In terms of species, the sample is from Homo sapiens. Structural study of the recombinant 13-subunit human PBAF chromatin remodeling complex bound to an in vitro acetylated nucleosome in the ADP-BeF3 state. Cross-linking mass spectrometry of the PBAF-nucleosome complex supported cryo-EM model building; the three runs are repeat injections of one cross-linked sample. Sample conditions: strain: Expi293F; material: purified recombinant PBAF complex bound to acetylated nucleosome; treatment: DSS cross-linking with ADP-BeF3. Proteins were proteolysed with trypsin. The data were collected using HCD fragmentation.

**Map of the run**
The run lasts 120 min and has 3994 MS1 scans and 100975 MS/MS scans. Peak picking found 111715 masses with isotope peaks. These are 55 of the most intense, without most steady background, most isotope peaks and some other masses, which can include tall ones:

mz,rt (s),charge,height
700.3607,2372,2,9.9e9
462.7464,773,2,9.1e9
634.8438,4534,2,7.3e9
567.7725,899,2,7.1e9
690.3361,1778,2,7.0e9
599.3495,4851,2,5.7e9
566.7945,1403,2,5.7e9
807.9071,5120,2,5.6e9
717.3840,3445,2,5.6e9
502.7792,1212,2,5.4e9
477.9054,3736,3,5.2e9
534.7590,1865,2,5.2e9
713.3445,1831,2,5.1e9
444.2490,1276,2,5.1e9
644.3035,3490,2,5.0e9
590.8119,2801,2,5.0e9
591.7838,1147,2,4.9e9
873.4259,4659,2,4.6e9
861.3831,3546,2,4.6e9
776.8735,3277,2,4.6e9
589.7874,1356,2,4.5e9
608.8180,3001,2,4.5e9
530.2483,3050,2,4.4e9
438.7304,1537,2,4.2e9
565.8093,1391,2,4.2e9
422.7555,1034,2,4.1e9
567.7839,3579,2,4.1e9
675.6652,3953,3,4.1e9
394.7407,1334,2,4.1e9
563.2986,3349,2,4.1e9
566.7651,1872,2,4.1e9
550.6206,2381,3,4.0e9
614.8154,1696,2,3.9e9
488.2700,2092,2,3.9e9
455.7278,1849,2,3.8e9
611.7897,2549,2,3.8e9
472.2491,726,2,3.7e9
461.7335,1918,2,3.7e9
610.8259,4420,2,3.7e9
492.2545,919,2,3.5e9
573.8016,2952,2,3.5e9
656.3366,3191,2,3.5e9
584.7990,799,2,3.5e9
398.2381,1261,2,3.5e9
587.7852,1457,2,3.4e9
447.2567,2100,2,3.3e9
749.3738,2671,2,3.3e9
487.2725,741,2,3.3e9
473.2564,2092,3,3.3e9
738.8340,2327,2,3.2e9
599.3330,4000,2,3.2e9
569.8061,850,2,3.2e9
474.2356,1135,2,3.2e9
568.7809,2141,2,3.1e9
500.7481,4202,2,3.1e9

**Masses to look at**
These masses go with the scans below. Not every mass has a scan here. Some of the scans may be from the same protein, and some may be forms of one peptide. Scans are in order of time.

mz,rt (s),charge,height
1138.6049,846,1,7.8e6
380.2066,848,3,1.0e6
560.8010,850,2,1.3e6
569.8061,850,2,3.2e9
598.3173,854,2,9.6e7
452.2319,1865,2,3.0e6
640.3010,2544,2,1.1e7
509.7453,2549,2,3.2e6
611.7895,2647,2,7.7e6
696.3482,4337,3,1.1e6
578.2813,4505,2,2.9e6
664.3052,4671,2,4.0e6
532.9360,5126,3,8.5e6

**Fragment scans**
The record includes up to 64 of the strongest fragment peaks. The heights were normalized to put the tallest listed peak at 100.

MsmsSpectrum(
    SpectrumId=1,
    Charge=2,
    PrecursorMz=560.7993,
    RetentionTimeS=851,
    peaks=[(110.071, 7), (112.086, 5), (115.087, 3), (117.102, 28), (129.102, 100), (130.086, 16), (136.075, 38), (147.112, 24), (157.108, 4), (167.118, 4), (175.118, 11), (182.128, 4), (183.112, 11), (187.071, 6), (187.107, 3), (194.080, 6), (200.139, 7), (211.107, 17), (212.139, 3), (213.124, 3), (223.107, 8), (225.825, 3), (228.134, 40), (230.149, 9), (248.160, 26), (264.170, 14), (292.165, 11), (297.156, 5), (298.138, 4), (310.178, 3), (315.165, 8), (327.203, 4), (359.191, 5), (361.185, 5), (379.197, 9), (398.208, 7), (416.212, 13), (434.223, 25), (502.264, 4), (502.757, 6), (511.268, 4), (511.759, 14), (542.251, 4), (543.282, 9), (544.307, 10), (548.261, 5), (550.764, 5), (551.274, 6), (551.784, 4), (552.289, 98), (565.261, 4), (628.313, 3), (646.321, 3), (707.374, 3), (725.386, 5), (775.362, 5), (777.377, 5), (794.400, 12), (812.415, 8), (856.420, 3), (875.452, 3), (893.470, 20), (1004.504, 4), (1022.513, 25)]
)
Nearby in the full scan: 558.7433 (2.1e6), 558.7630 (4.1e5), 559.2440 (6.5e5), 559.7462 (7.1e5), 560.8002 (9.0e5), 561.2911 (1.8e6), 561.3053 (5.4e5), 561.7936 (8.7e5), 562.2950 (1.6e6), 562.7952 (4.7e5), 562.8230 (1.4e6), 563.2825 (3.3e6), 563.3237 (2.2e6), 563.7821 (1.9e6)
Peptide: no reliable match

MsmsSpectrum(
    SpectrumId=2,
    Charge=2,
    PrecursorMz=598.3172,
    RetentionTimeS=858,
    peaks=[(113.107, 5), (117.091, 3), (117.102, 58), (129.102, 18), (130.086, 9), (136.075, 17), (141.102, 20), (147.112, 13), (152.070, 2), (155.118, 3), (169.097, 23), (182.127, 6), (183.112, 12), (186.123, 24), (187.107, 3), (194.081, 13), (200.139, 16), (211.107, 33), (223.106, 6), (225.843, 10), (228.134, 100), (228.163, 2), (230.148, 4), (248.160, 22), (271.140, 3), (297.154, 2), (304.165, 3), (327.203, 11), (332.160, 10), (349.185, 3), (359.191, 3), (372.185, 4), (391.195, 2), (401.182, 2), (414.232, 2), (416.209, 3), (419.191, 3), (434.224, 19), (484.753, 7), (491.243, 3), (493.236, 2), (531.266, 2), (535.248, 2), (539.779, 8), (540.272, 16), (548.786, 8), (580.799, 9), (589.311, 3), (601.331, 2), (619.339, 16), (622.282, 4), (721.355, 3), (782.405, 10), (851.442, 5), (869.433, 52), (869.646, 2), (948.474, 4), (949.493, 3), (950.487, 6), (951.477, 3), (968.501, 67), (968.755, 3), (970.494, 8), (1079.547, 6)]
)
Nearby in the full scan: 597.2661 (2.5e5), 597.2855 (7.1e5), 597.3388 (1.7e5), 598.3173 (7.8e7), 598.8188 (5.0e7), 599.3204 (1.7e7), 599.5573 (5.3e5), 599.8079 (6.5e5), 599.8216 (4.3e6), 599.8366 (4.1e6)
Peptide: VQVSYK[Carbamidomethyl]GETK
Confidence: 70%
Ion assignments: 129.10 -> y1-H2O; 130.09 -> y1-NH3; 136.08 -> immonium Y; 147.11 -> y1; 169.10 -> int. VS-H2O; 187.11 -> int. VS; 200.14 -> a2; 211.11 -> b2-NH3; 228.13 -> b2; 230.15 -> y2-H2O; 248.16 -> y2; 327.20 -> b3; 349.19 -> int. YK[Carbamidomethyl]; 359.19 -> y3-H2O; 372.19 -> int. K[Carbamidomethyl]GE; 414.23 -> b4; 416.21 -> y4-H2O; 434.22 -> y4; 484.75 -> y8²⁺; 493.24 -> int. SYK[Carbamidomethyl]G; 535.25 -> int. YK[Carbamidomethyl]GE; 539.78 -> y9-H2O²⁺; 540.27 -> y9-NH3²⁺; 548.79 -> y9²⁺; 589.31 -> prec-H2O²⁺; 601.33 -> y5-H2O; 619.34 -> y5; 782.41 -> y6; 869.43 -> y7; 948.47 -> b8; 950.49 -> y8-H2O; 951.48 -> y8-NH3; 968.50 -> y8; 1079.55 -> y9-NH3

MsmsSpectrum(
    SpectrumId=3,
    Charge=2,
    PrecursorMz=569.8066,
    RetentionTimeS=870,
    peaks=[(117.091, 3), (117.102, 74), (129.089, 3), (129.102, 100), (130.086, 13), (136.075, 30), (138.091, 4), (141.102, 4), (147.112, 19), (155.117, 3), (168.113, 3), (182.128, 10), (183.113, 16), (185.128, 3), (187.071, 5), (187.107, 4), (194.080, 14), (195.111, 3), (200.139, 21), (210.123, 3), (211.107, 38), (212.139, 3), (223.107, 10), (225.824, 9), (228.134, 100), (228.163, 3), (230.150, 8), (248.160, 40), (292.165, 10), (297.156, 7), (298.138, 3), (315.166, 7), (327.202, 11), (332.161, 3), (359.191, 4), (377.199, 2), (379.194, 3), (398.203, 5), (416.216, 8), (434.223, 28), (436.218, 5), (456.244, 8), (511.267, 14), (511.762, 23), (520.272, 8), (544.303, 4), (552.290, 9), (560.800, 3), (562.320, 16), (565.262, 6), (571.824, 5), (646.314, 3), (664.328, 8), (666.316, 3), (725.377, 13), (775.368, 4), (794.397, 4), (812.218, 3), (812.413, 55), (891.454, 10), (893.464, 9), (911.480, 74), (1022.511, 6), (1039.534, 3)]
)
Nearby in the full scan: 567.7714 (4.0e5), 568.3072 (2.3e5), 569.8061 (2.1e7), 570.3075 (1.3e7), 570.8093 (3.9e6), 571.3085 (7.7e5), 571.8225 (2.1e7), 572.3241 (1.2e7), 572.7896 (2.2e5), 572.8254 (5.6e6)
Peptide: VQVSYKGETK
Confidence: 99%
Ion assignments: 129.10 -> y1-H2O; 130.09 -> y1-NH3; 136.08 -> immonium Y; 147.11 -> y1; 187.07 -> int. GE; 187.11 -> int. VS; 200.14 -> a2; 210.12 -> b2-H2O; 211.11 -> b2-NH3; 228.13 -> b2; 230.15 -> y2-H2O; 248.16 -> y2; 292.17 -> int. YK; 297.16 -> int. QVS-H2O; 315.17 -> int. QVS; 327.20 -> b3; 359.19 -> y3-H2O; 377.20 -> y3; 379.19 -> int. SYK; 416.22 -> y4-H2O; 434.22 -> y4; 436.22 -> int. SYKG; 456.24 -> y8²⁺; 511.27 -> y9-H2O²⁺; 511.76 -> y9-NH3²⁺; 520.27 -> y9²⁺; 544.30 -> y5-H2O; 560.80 -> prec-H2O²⁺; 562.32 -> y5; 725.38 -> y6; 794.40 -> y7-H2O; 812.41 -> y7; 891.45 -> b8; 893.46 -> y8-H2O; 911.48 -> y8; 1022.51 -> y9-NH3; 1039.53 -> y9

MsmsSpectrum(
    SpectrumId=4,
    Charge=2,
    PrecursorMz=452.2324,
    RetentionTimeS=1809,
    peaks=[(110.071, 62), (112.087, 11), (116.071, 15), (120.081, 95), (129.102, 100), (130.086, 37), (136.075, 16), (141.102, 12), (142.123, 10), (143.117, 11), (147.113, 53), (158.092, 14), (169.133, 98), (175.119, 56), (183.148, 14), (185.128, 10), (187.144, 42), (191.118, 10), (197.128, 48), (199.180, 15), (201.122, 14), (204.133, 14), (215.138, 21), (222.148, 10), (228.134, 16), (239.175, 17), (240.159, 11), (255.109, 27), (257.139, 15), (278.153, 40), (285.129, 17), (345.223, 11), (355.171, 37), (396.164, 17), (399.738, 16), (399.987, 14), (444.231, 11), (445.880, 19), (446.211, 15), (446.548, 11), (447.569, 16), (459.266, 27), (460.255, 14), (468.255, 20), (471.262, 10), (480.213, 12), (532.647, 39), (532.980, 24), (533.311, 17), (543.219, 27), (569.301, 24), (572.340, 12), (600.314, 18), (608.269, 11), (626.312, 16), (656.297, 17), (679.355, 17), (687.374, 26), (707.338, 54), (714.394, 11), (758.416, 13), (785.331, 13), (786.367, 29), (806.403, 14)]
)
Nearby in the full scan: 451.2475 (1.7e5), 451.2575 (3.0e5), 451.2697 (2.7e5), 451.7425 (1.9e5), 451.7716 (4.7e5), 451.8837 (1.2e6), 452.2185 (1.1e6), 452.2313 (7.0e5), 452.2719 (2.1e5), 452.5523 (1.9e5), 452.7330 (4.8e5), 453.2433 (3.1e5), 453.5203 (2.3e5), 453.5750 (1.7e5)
Peptide: PVVQSDMK
Confidence: 99%
Ion assignments: 129.10 -> y1-H2O; 130.09 -> y1-NH3; 147.11 -> y1; 169.13 -> a2; 197.13 -> b2; 278.15 -> y2; 480.21 -> y4; 608.27 -> y5; 626.31 -> b6; 707.34 -> y6; 806.40 -> y7

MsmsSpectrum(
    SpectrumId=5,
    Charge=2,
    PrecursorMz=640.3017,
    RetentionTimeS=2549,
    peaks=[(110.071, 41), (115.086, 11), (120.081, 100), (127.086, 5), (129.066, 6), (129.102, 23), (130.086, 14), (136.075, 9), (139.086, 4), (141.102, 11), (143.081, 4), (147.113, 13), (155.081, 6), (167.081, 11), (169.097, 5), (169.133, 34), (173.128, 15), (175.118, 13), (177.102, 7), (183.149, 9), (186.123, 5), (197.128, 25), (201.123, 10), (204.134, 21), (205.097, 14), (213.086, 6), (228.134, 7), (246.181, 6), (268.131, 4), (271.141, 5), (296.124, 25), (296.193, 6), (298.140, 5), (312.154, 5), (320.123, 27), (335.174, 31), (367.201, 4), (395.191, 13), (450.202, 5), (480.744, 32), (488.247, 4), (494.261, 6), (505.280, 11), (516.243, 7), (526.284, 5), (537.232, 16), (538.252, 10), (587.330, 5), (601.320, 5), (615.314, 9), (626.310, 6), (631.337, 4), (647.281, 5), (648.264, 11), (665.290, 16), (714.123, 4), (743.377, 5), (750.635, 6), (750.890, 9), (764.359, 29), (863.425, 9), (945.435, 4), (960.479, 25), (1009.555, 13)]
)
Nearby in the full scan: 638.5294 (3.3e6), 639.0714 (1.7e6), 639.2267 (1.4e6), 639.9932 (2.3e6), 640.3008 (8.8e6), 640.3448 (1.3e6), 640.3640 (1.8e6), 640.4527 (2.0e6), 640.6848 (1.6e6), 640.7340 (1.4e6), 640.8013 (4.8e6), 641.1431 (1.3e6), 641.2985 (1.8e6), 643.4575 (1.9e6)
Peptide: FGDPVVQSDM[Carbamidomethyl]K
Confidence: 70%
Ion assignments: 120.08 -> immonium F; 129.10 -> y1-H2O; 130.09 -> y1-NH3; 147.11 -> y1; 169.13 -> int. PV-CO; 177.10 -> a2; 197.13 -> int. PV; 205.10 -> b2; 213.09 -> int. DP; 228.13 -> int. VQ; 312.15 -> int. DPV; 320.12 -> b3; 335.17 -> y2; 450.20 -> y3; 480.74 -> y8²⁺; 488.25 -> a5; 516.24 -> b5; 537.23 -> y4; 538.25 -> y9²⁺; 615.31 -> b6; 626.31 -> int. PVVQSD; 647.28 -> y5-H2O; 648.26 -> y5-NH3; 665.29 -> y5; 743.38 -> b7; 764.36 -> y6; 863.43 -> y7; 945.44 -> b9; 960.48 -> y8

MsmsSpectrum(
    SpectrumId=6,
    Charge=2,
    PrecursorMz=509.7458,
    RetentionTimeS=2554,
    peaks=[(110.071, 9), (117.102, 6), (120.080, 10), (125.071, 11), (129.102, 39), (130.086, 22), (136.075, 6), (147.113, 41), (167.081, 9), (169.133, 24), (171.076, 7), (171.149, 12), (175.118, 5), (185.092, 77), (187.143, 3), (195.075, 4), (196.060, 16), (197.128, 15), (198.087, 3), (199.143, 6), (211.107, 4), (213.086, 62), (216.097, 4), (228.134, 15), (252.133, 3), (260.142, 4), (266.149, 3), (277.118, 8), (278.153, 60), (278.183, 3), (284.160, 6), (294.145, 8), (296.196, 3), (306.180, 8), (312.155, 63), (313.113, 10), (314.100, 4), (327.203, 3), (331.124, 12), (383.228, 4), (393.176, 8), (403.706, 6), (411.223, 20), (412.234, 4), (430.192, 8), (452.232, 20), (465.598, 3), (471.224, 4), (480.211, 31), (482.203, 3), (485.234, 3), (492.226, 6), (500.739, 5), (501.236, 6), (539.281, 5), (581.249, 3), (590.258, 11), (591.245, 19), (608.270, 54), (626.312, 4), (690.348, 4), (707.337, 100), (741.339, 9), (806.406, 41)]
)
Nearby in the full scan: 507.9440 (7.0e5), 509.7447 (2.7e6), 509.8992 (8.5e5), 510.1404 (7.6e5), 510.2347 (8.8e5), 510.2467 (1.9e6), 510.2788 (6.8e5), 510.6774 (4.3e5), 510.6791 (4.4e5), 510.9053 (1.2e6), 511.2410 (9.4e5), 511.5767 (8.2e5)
Compared with scan 4, the neutral mass is about 115.03 Da heavier. Shared peaks include that scan's y1, y2, y4, y5, y6 and y7. Moved by the same mass: scan 4's b2 to 312.16 (b3 here), b6 to 741.34 (b7 here).
Peptide: DPVVQSDMK
Confidence: 99%
Ion assignments: 129.10 -> y1-H2O; 130.09 -> y1-NH3; 147.11 -> y1; 169.13 -> int. PV-CO; 171.15 -> int. VV-CO; 185.09 -> a2; 195.08 -> b2-H2O; 197.13 -> int. PV; 198.09 -> int. QS-H2O; 199.14 -> int. VV; 213.09 -> b2; 216.10 -> int. QS; 228.13 -> int. VQ; 260.14 -> y2-H2O; 278.15 -> y2; 284.16 -> a3; 294.15 -> b3-H2O; 296.20 -> int. PVV; 312.16 -> b3; 313.11 -> int. QSD-H2O; 327.20 -> int. VVQ; 331.12 -> int. QSD; 383.23 -> a4; 393.18 -> y3; 403.71 -> y7²⁺; 411.22 -> b4; 430.19 -> int. VQSD; 452.23 -> y8²⁺; 480.21 -> y4; 500.74 -> prec-H2O²⁺; 501.24 -> prec-NH3²⁺; 539.28 -> b5; 590.26 -> y5-H2O; 591.25 -> y5-NH3; 608.27 -> y5; 626.31 -> b6; 707.34 -> y6; 741.34 -> b7; 806.41 -> y7

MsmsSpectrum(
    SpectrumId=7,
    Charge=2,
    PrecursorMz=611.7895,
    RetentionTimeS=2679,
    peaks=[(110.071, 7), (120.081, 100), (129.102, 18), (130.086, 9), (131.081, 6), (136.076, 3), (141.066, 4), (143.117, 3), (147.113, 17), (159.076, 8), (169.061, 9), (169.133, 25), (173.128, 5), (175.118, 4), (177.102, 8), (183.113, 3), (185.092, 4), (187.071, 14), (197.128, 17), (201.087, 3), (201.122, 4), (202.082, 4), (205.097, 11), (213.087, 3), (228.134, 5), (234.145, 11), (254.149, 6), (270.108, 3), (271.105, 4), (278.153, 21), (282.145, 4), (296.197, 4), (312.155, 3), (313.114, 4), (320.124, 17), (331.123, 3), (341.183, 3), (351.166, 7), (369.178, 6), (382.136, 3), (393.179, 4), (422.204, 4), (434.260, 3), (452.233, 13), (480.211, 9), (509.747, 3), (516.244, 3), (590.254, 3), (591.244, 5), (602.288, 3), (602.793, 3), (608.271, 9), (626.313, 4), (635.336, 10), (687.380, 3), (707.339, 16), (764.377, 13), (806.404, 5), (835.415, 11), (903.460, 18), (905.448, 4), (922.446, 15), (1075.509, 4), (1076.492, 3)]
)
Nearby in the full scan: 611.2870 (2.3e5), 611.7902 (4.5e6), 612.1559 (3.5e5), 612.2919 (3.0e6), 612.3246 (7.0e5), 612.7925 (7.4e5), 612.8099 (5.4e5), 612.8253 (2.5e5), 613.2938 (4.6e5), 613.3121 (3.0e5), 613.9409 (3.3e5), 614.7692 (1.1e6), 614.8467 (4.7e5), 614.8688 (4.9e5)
Against scan 6, the neutral mass is about 204.09 Da heavier. The peaks in common include that scan's y1, y2, y3, y4, y5, y6, y7 and y8²⁺. Shifted by that mass: scan 6's b3 to 516.24 (b5 here).
Peptide: FGDPVVQSDMK
Confidence: 99%
Ion assignments: 120.08 -> immonium F; 129.10 -> y1-H2O; 130.09 -> y1-NH3; 147.11 -> y1; 169.13 -> int. PV-CO; 177.10 -> a2; 185.09 -> int. DP-CO; 197.13 -> int. PV; 205.10 -> b2; 213.09 -> int. DP; 228.13 -> int. VQ; 270.11 -> int. GDP; 278.15 -> y2; 296.20 -> int. PVV; 312.16 -> int. DPV; 313.11 -> int. QSD-H2O; 320.12 -> b3; 331.12 -> int. QSD; 369.18 -> int. GDPV; 393.18 -> y3; 452.23 -> y8²⁺; 480.21 -> y4; 509.75 -> y9²⁺; 516.24 -> b5; 590.25 -> y5-H2O; 591.24 -> y5-NH3; 608.27 -> y5; 626.31 -> int. PVVQSD; 707.34 -> y6; 806.40 -> y7; 903.46 -> y8; 1075.51 -> y10

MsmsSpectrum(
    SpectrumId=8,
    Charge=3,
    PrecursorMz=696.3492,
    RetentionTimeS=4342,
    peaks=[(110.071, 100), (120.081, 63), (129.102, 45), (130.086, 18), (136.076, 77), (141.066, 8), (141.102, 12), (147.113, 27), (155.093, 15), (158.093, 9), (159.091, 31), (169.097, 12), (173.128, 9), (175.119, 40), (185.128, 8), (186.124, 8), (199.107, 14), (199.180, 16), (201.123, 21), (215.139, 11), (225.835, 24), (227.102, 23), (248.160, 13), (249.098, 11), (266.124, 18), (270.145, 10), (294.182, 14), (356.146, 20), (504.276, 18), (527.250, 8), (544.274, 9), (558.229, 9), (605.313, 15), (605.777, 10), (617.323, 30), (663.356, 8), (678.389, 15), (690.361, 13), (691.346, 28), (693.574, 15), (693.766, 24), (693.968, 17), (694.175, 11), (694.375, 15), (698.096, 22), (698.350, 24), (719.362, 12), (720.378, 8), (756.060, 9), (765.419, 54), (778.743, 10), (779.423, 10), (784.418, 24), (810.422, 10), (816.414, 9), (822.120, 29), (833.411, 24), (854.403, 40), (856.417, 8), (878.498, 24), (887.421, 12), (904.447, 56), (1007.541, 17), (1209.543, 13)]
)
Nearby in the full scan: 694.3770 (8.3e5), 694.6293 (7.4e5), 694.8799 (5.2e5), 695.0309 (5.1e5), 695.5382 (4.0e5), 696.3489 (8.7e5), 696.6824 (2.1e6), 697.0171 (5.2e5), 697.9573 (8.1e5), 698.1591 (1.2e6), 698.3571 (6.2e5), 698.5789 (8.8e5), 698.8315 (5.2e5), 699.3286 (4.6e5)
Peptide: GETK[Carbamidomethyl]AFYPEEISSMVLTK
Confidence: 35%
Lower-ranked matches: [Carbamidomethyl]-GETKAFYPEEISSMVLTK 30%; GE[Carbamidomethyl]TKAFYPEEISSMVLTK 5%
Ion assignments, taking the likeliest candidate: 120.08 -> immonium F; 129.10 -> y1-H2O; 130.09 -> y1-NH3; 136.08 -> immonium Y; 147.11 -> y1; 248.16 -> y2; 356.15 -> int. PEE; 504.28 -> y9²⁺; 527.25 -> b5-NH3; 544.27 -> b5; 617.32 -> y11²⁺; 678.39 -> y6; 691.35 -> b6; 765.42 -> y7; 854.40 -> b7; 878.50 -> y8; 1007.54 -> y9; 1209.54 -> b10

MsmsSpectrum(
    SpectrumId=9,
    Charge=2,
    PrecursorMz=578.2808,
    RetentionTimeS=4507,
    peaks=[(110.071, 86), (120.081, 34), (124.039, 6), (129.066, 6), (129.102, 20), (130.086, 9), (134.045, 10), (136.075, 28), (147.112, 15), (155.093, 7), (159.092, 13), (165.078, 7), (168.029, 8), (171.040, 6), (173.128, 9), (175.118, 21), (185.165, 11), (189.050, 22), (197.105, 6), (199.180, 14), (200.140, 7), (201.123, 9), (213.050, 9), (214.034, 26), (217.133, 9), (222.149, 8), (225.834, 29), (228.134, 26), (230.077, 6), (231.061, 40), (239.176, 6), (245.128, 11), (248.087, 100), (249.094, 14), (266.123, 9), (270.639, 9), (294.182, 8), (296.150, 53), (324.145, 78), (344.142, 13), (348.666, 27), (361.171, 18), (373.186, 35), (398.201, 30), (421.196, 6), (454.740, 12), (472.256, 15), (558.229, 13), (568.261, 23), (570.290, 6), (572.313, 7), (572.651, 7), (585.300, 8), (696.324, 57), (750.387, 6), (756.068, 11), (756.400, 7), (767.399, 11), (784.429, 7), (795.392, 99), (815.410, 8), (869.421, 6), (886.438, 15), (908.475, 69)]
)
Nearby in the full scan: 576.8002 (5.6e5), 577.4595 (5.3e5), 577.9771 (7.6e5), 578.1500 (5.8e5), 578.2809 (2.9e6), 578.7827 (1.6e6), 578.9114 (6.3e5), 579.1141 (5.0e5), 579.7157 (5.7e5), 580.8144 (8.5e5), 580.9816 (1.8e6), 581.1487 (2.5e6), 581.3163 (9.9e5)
Peptide: HWPFQVIND
Confidence: 99%
Ion assignments: 110.07 -> immonium H; 120.08 -> immonium F; 134.05 -> y1; 159.09 -> immonium W; 200.14 -> int. QV-CO; 217.13 -> int. PF-CO; 228.13 -> int. QV; 230.08 -> y2-H2O; 231.06 -> y2-NH3; 245.13 -> int. PF; 248.09 -> y2; 296.15 -> a2; 324.15 -> b2; 344.14 -> y3-NH3; 348.67 -> b5²⁺; 361.17 -> y3; 373.19 -> int. PFQ; 398.20 -> b6²⁺; 421.20 -> b3; 454.74 -> b7²⁺; 472.26 -> int. PFQV; 568.26 -> b4; 570.29 -> y5-H2O; 696.32 -> b5; 767.40 -> a6; 795.39 -> b6; 908.48 -> b7

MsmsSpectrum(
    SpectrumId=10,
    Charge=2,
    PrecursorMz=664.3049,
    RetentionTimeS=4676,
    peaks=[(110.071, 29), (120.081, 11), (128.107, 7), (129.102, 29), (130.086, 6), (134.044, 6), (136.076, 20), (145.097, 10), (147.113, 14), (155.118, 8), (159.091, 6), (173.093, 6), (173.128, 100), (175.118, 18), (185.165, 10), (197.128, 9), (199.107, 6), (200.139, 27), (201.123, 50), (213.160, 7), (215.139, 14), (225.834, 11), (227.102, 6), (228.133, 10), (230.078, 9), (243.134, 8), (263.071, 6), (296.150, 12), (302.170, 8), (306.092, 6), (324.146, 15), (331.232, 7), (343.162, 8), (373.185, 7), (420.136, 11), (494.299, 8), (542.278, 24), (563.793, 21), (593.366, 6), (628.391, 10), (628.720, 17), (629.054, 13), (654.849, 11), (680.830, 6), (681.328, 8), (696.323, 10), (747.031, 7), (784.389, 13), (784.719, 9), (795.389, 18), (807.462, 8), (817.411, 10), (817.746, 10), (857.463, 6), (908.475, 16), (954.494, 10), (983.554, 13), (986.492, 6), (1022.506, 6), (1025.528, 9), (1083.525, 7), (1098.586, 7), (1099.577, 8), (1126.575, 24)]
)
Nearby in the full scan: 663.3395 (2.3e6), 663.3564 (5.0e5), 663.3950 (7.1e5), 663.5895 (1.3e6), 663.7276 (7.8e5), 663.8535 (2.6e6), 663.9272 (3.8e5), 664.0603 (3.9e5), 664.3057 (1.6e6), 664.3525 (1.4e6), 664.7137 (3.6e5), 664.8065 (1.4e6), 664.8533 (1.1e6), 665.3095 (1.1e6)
Against scan 9, this peptide measures about 172.05 Da heavier. Recurring here: scan 9's b2, b5, b6, b7 and y1. Moved by the same mass: scan 9's y2 to 420.14 (y4 here).
Peptide: HWPFQVINDGD
Confidence: 85%
Ion assignments: 110.07 -> immonium H; 120.08 -> immonium F; 134.04 -> y1; 159.09 -> immonium W; 296.15 -> a2; 306.09 -> y3; 324.15 -> b2; 420.14 -> y4; 696.32 -> b5; 795.39 -> b6; 908.48 -> b7; 1022.51 -> b8

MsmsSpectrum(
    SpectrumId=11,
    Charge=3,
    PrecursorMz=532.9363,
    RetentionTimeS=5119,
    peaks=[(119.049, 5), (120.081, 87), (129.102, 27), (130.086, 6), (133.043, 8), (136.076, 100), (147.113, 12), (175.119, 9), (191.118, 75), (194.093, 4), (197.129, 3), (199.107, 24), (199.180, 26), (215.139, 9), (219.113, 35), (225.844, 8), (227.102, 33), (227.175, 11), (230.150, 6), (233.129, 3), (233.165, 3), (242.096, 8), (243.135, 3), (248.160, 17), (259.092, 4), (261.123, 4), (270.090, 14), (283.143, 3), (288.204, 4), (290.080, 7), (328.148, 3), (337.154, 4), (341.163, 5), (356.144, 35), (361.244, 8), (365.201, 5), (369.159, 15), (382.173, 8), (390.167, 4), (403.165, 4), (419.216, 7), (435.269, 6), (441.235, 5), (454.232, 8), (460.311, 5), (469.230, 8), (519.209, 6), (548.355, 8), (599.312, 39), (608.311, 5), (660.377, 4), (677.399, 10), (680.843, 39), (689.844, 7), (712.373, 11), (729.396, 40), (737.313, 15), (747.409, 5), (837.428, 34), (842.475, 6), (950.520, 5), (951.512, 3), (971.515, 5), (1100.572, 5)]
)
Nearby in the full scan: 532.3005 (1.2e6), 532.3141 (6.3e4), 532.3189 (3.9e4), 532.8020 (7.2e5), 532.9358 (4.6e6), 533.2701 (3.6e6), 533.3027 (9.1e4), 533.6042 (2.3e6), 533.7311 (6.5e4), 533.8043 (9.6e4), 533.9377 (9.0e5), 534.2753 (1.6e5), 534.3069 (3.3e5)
Peptide: AFYPEEISS[Dehydrated]MVLTK
Confidence: 60%
Lower-ranked matches: AFYPEEIS[Dehydrated]SMVLTK 30%
Ion assignments, taking the likeliest candidate: 120.08 -> immonium F; 129.10 -> y1-H2O; 130.09 -> y1-NH3; 136.08 -> immonium Y; 147.11 -> y1; 191.12 -> a2; 197.13 -> int. LT-H2O; 199.11 -> int. PE-CO; 215.14 -> int. LT; 219.11 -> b2; 227.10 -> int. PE; 230.15 -> y2-H2O; 233.13 -> int. YP-CO; 243.14 -> int. EI; 248.16 -> y2; 259.09 -> int. EE; 261.12 -> int. YP; 356.14 -> int. PEE; 361.24 -> y3; 365.20 -> y7-H2O²⁺; 382.17 -> b3; 390.17 -> int. YPE; 460.31 -> y4; 469.23 -> int. PEEI; 519.21 -> int. YPEE; 599.31 -> y11-H2O²⁺; 608.31 -> y11²⁺; 660.38 -> y6; 680.84 -> y12-H2O²⁺; 689.84 -> y12²⁺; 729.40 -> y7-H2O; 737.31 -> b6; 747.41 -> y7; 842.48 -> y8-H2O; 971.52 -> y9-H2O; 1100.57 -> y10-H2O

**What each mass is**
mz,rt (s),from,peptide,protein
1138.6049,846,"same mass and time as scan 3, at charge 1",VQVSYKGETK,HSPA1A
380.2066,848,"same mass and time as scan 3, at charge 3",VQVSYKGETK,HSPA1A
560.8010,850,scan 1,unlabelled,-
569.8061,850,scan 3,VQVSYKGETK,HSPA1A
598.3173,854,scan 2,VQVSYK[Carbamidomethyl]GETK (uncertain),"HSPA1A, if the peptide is right"
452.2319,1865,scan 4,PVVQSDMK,HSPA1A
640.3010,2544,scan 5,FGDPVVQSDM[Carbamidomethyl]K (uncertain),"HSPA1A, if the peptide is right"
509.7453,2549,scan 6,DPVVQSDMK,HSPA1A
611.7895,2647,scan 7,FGDPVVQSDMK,HSPA1A
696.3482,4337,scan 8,GETK[Carbamidomethyl]AFYPEEISSMVLTK (only a guess),"HSPA1A, if the peptide is right"
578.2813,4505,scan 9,HWPFQVIND,HSPA1A
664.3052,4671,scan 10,HWPFQVINDGD,HSPA1A
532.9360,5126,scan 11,AFYPEEISS[Dehydrated]MVLTK (site uncertain),HSPA1A (or a close relative)

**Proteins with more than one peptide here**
- Scans 3, 4, 6, 7, 9, 10 and 11: 7 peptides of Heat shock 70 kDa protein 1A (HSPA1A, P0DMV8). These scans cover residues 78-99 and 103-126 of its 641 residues. 1 of the peptides could also come from a close relative. Scans 2, 5 and 8 may belong here too.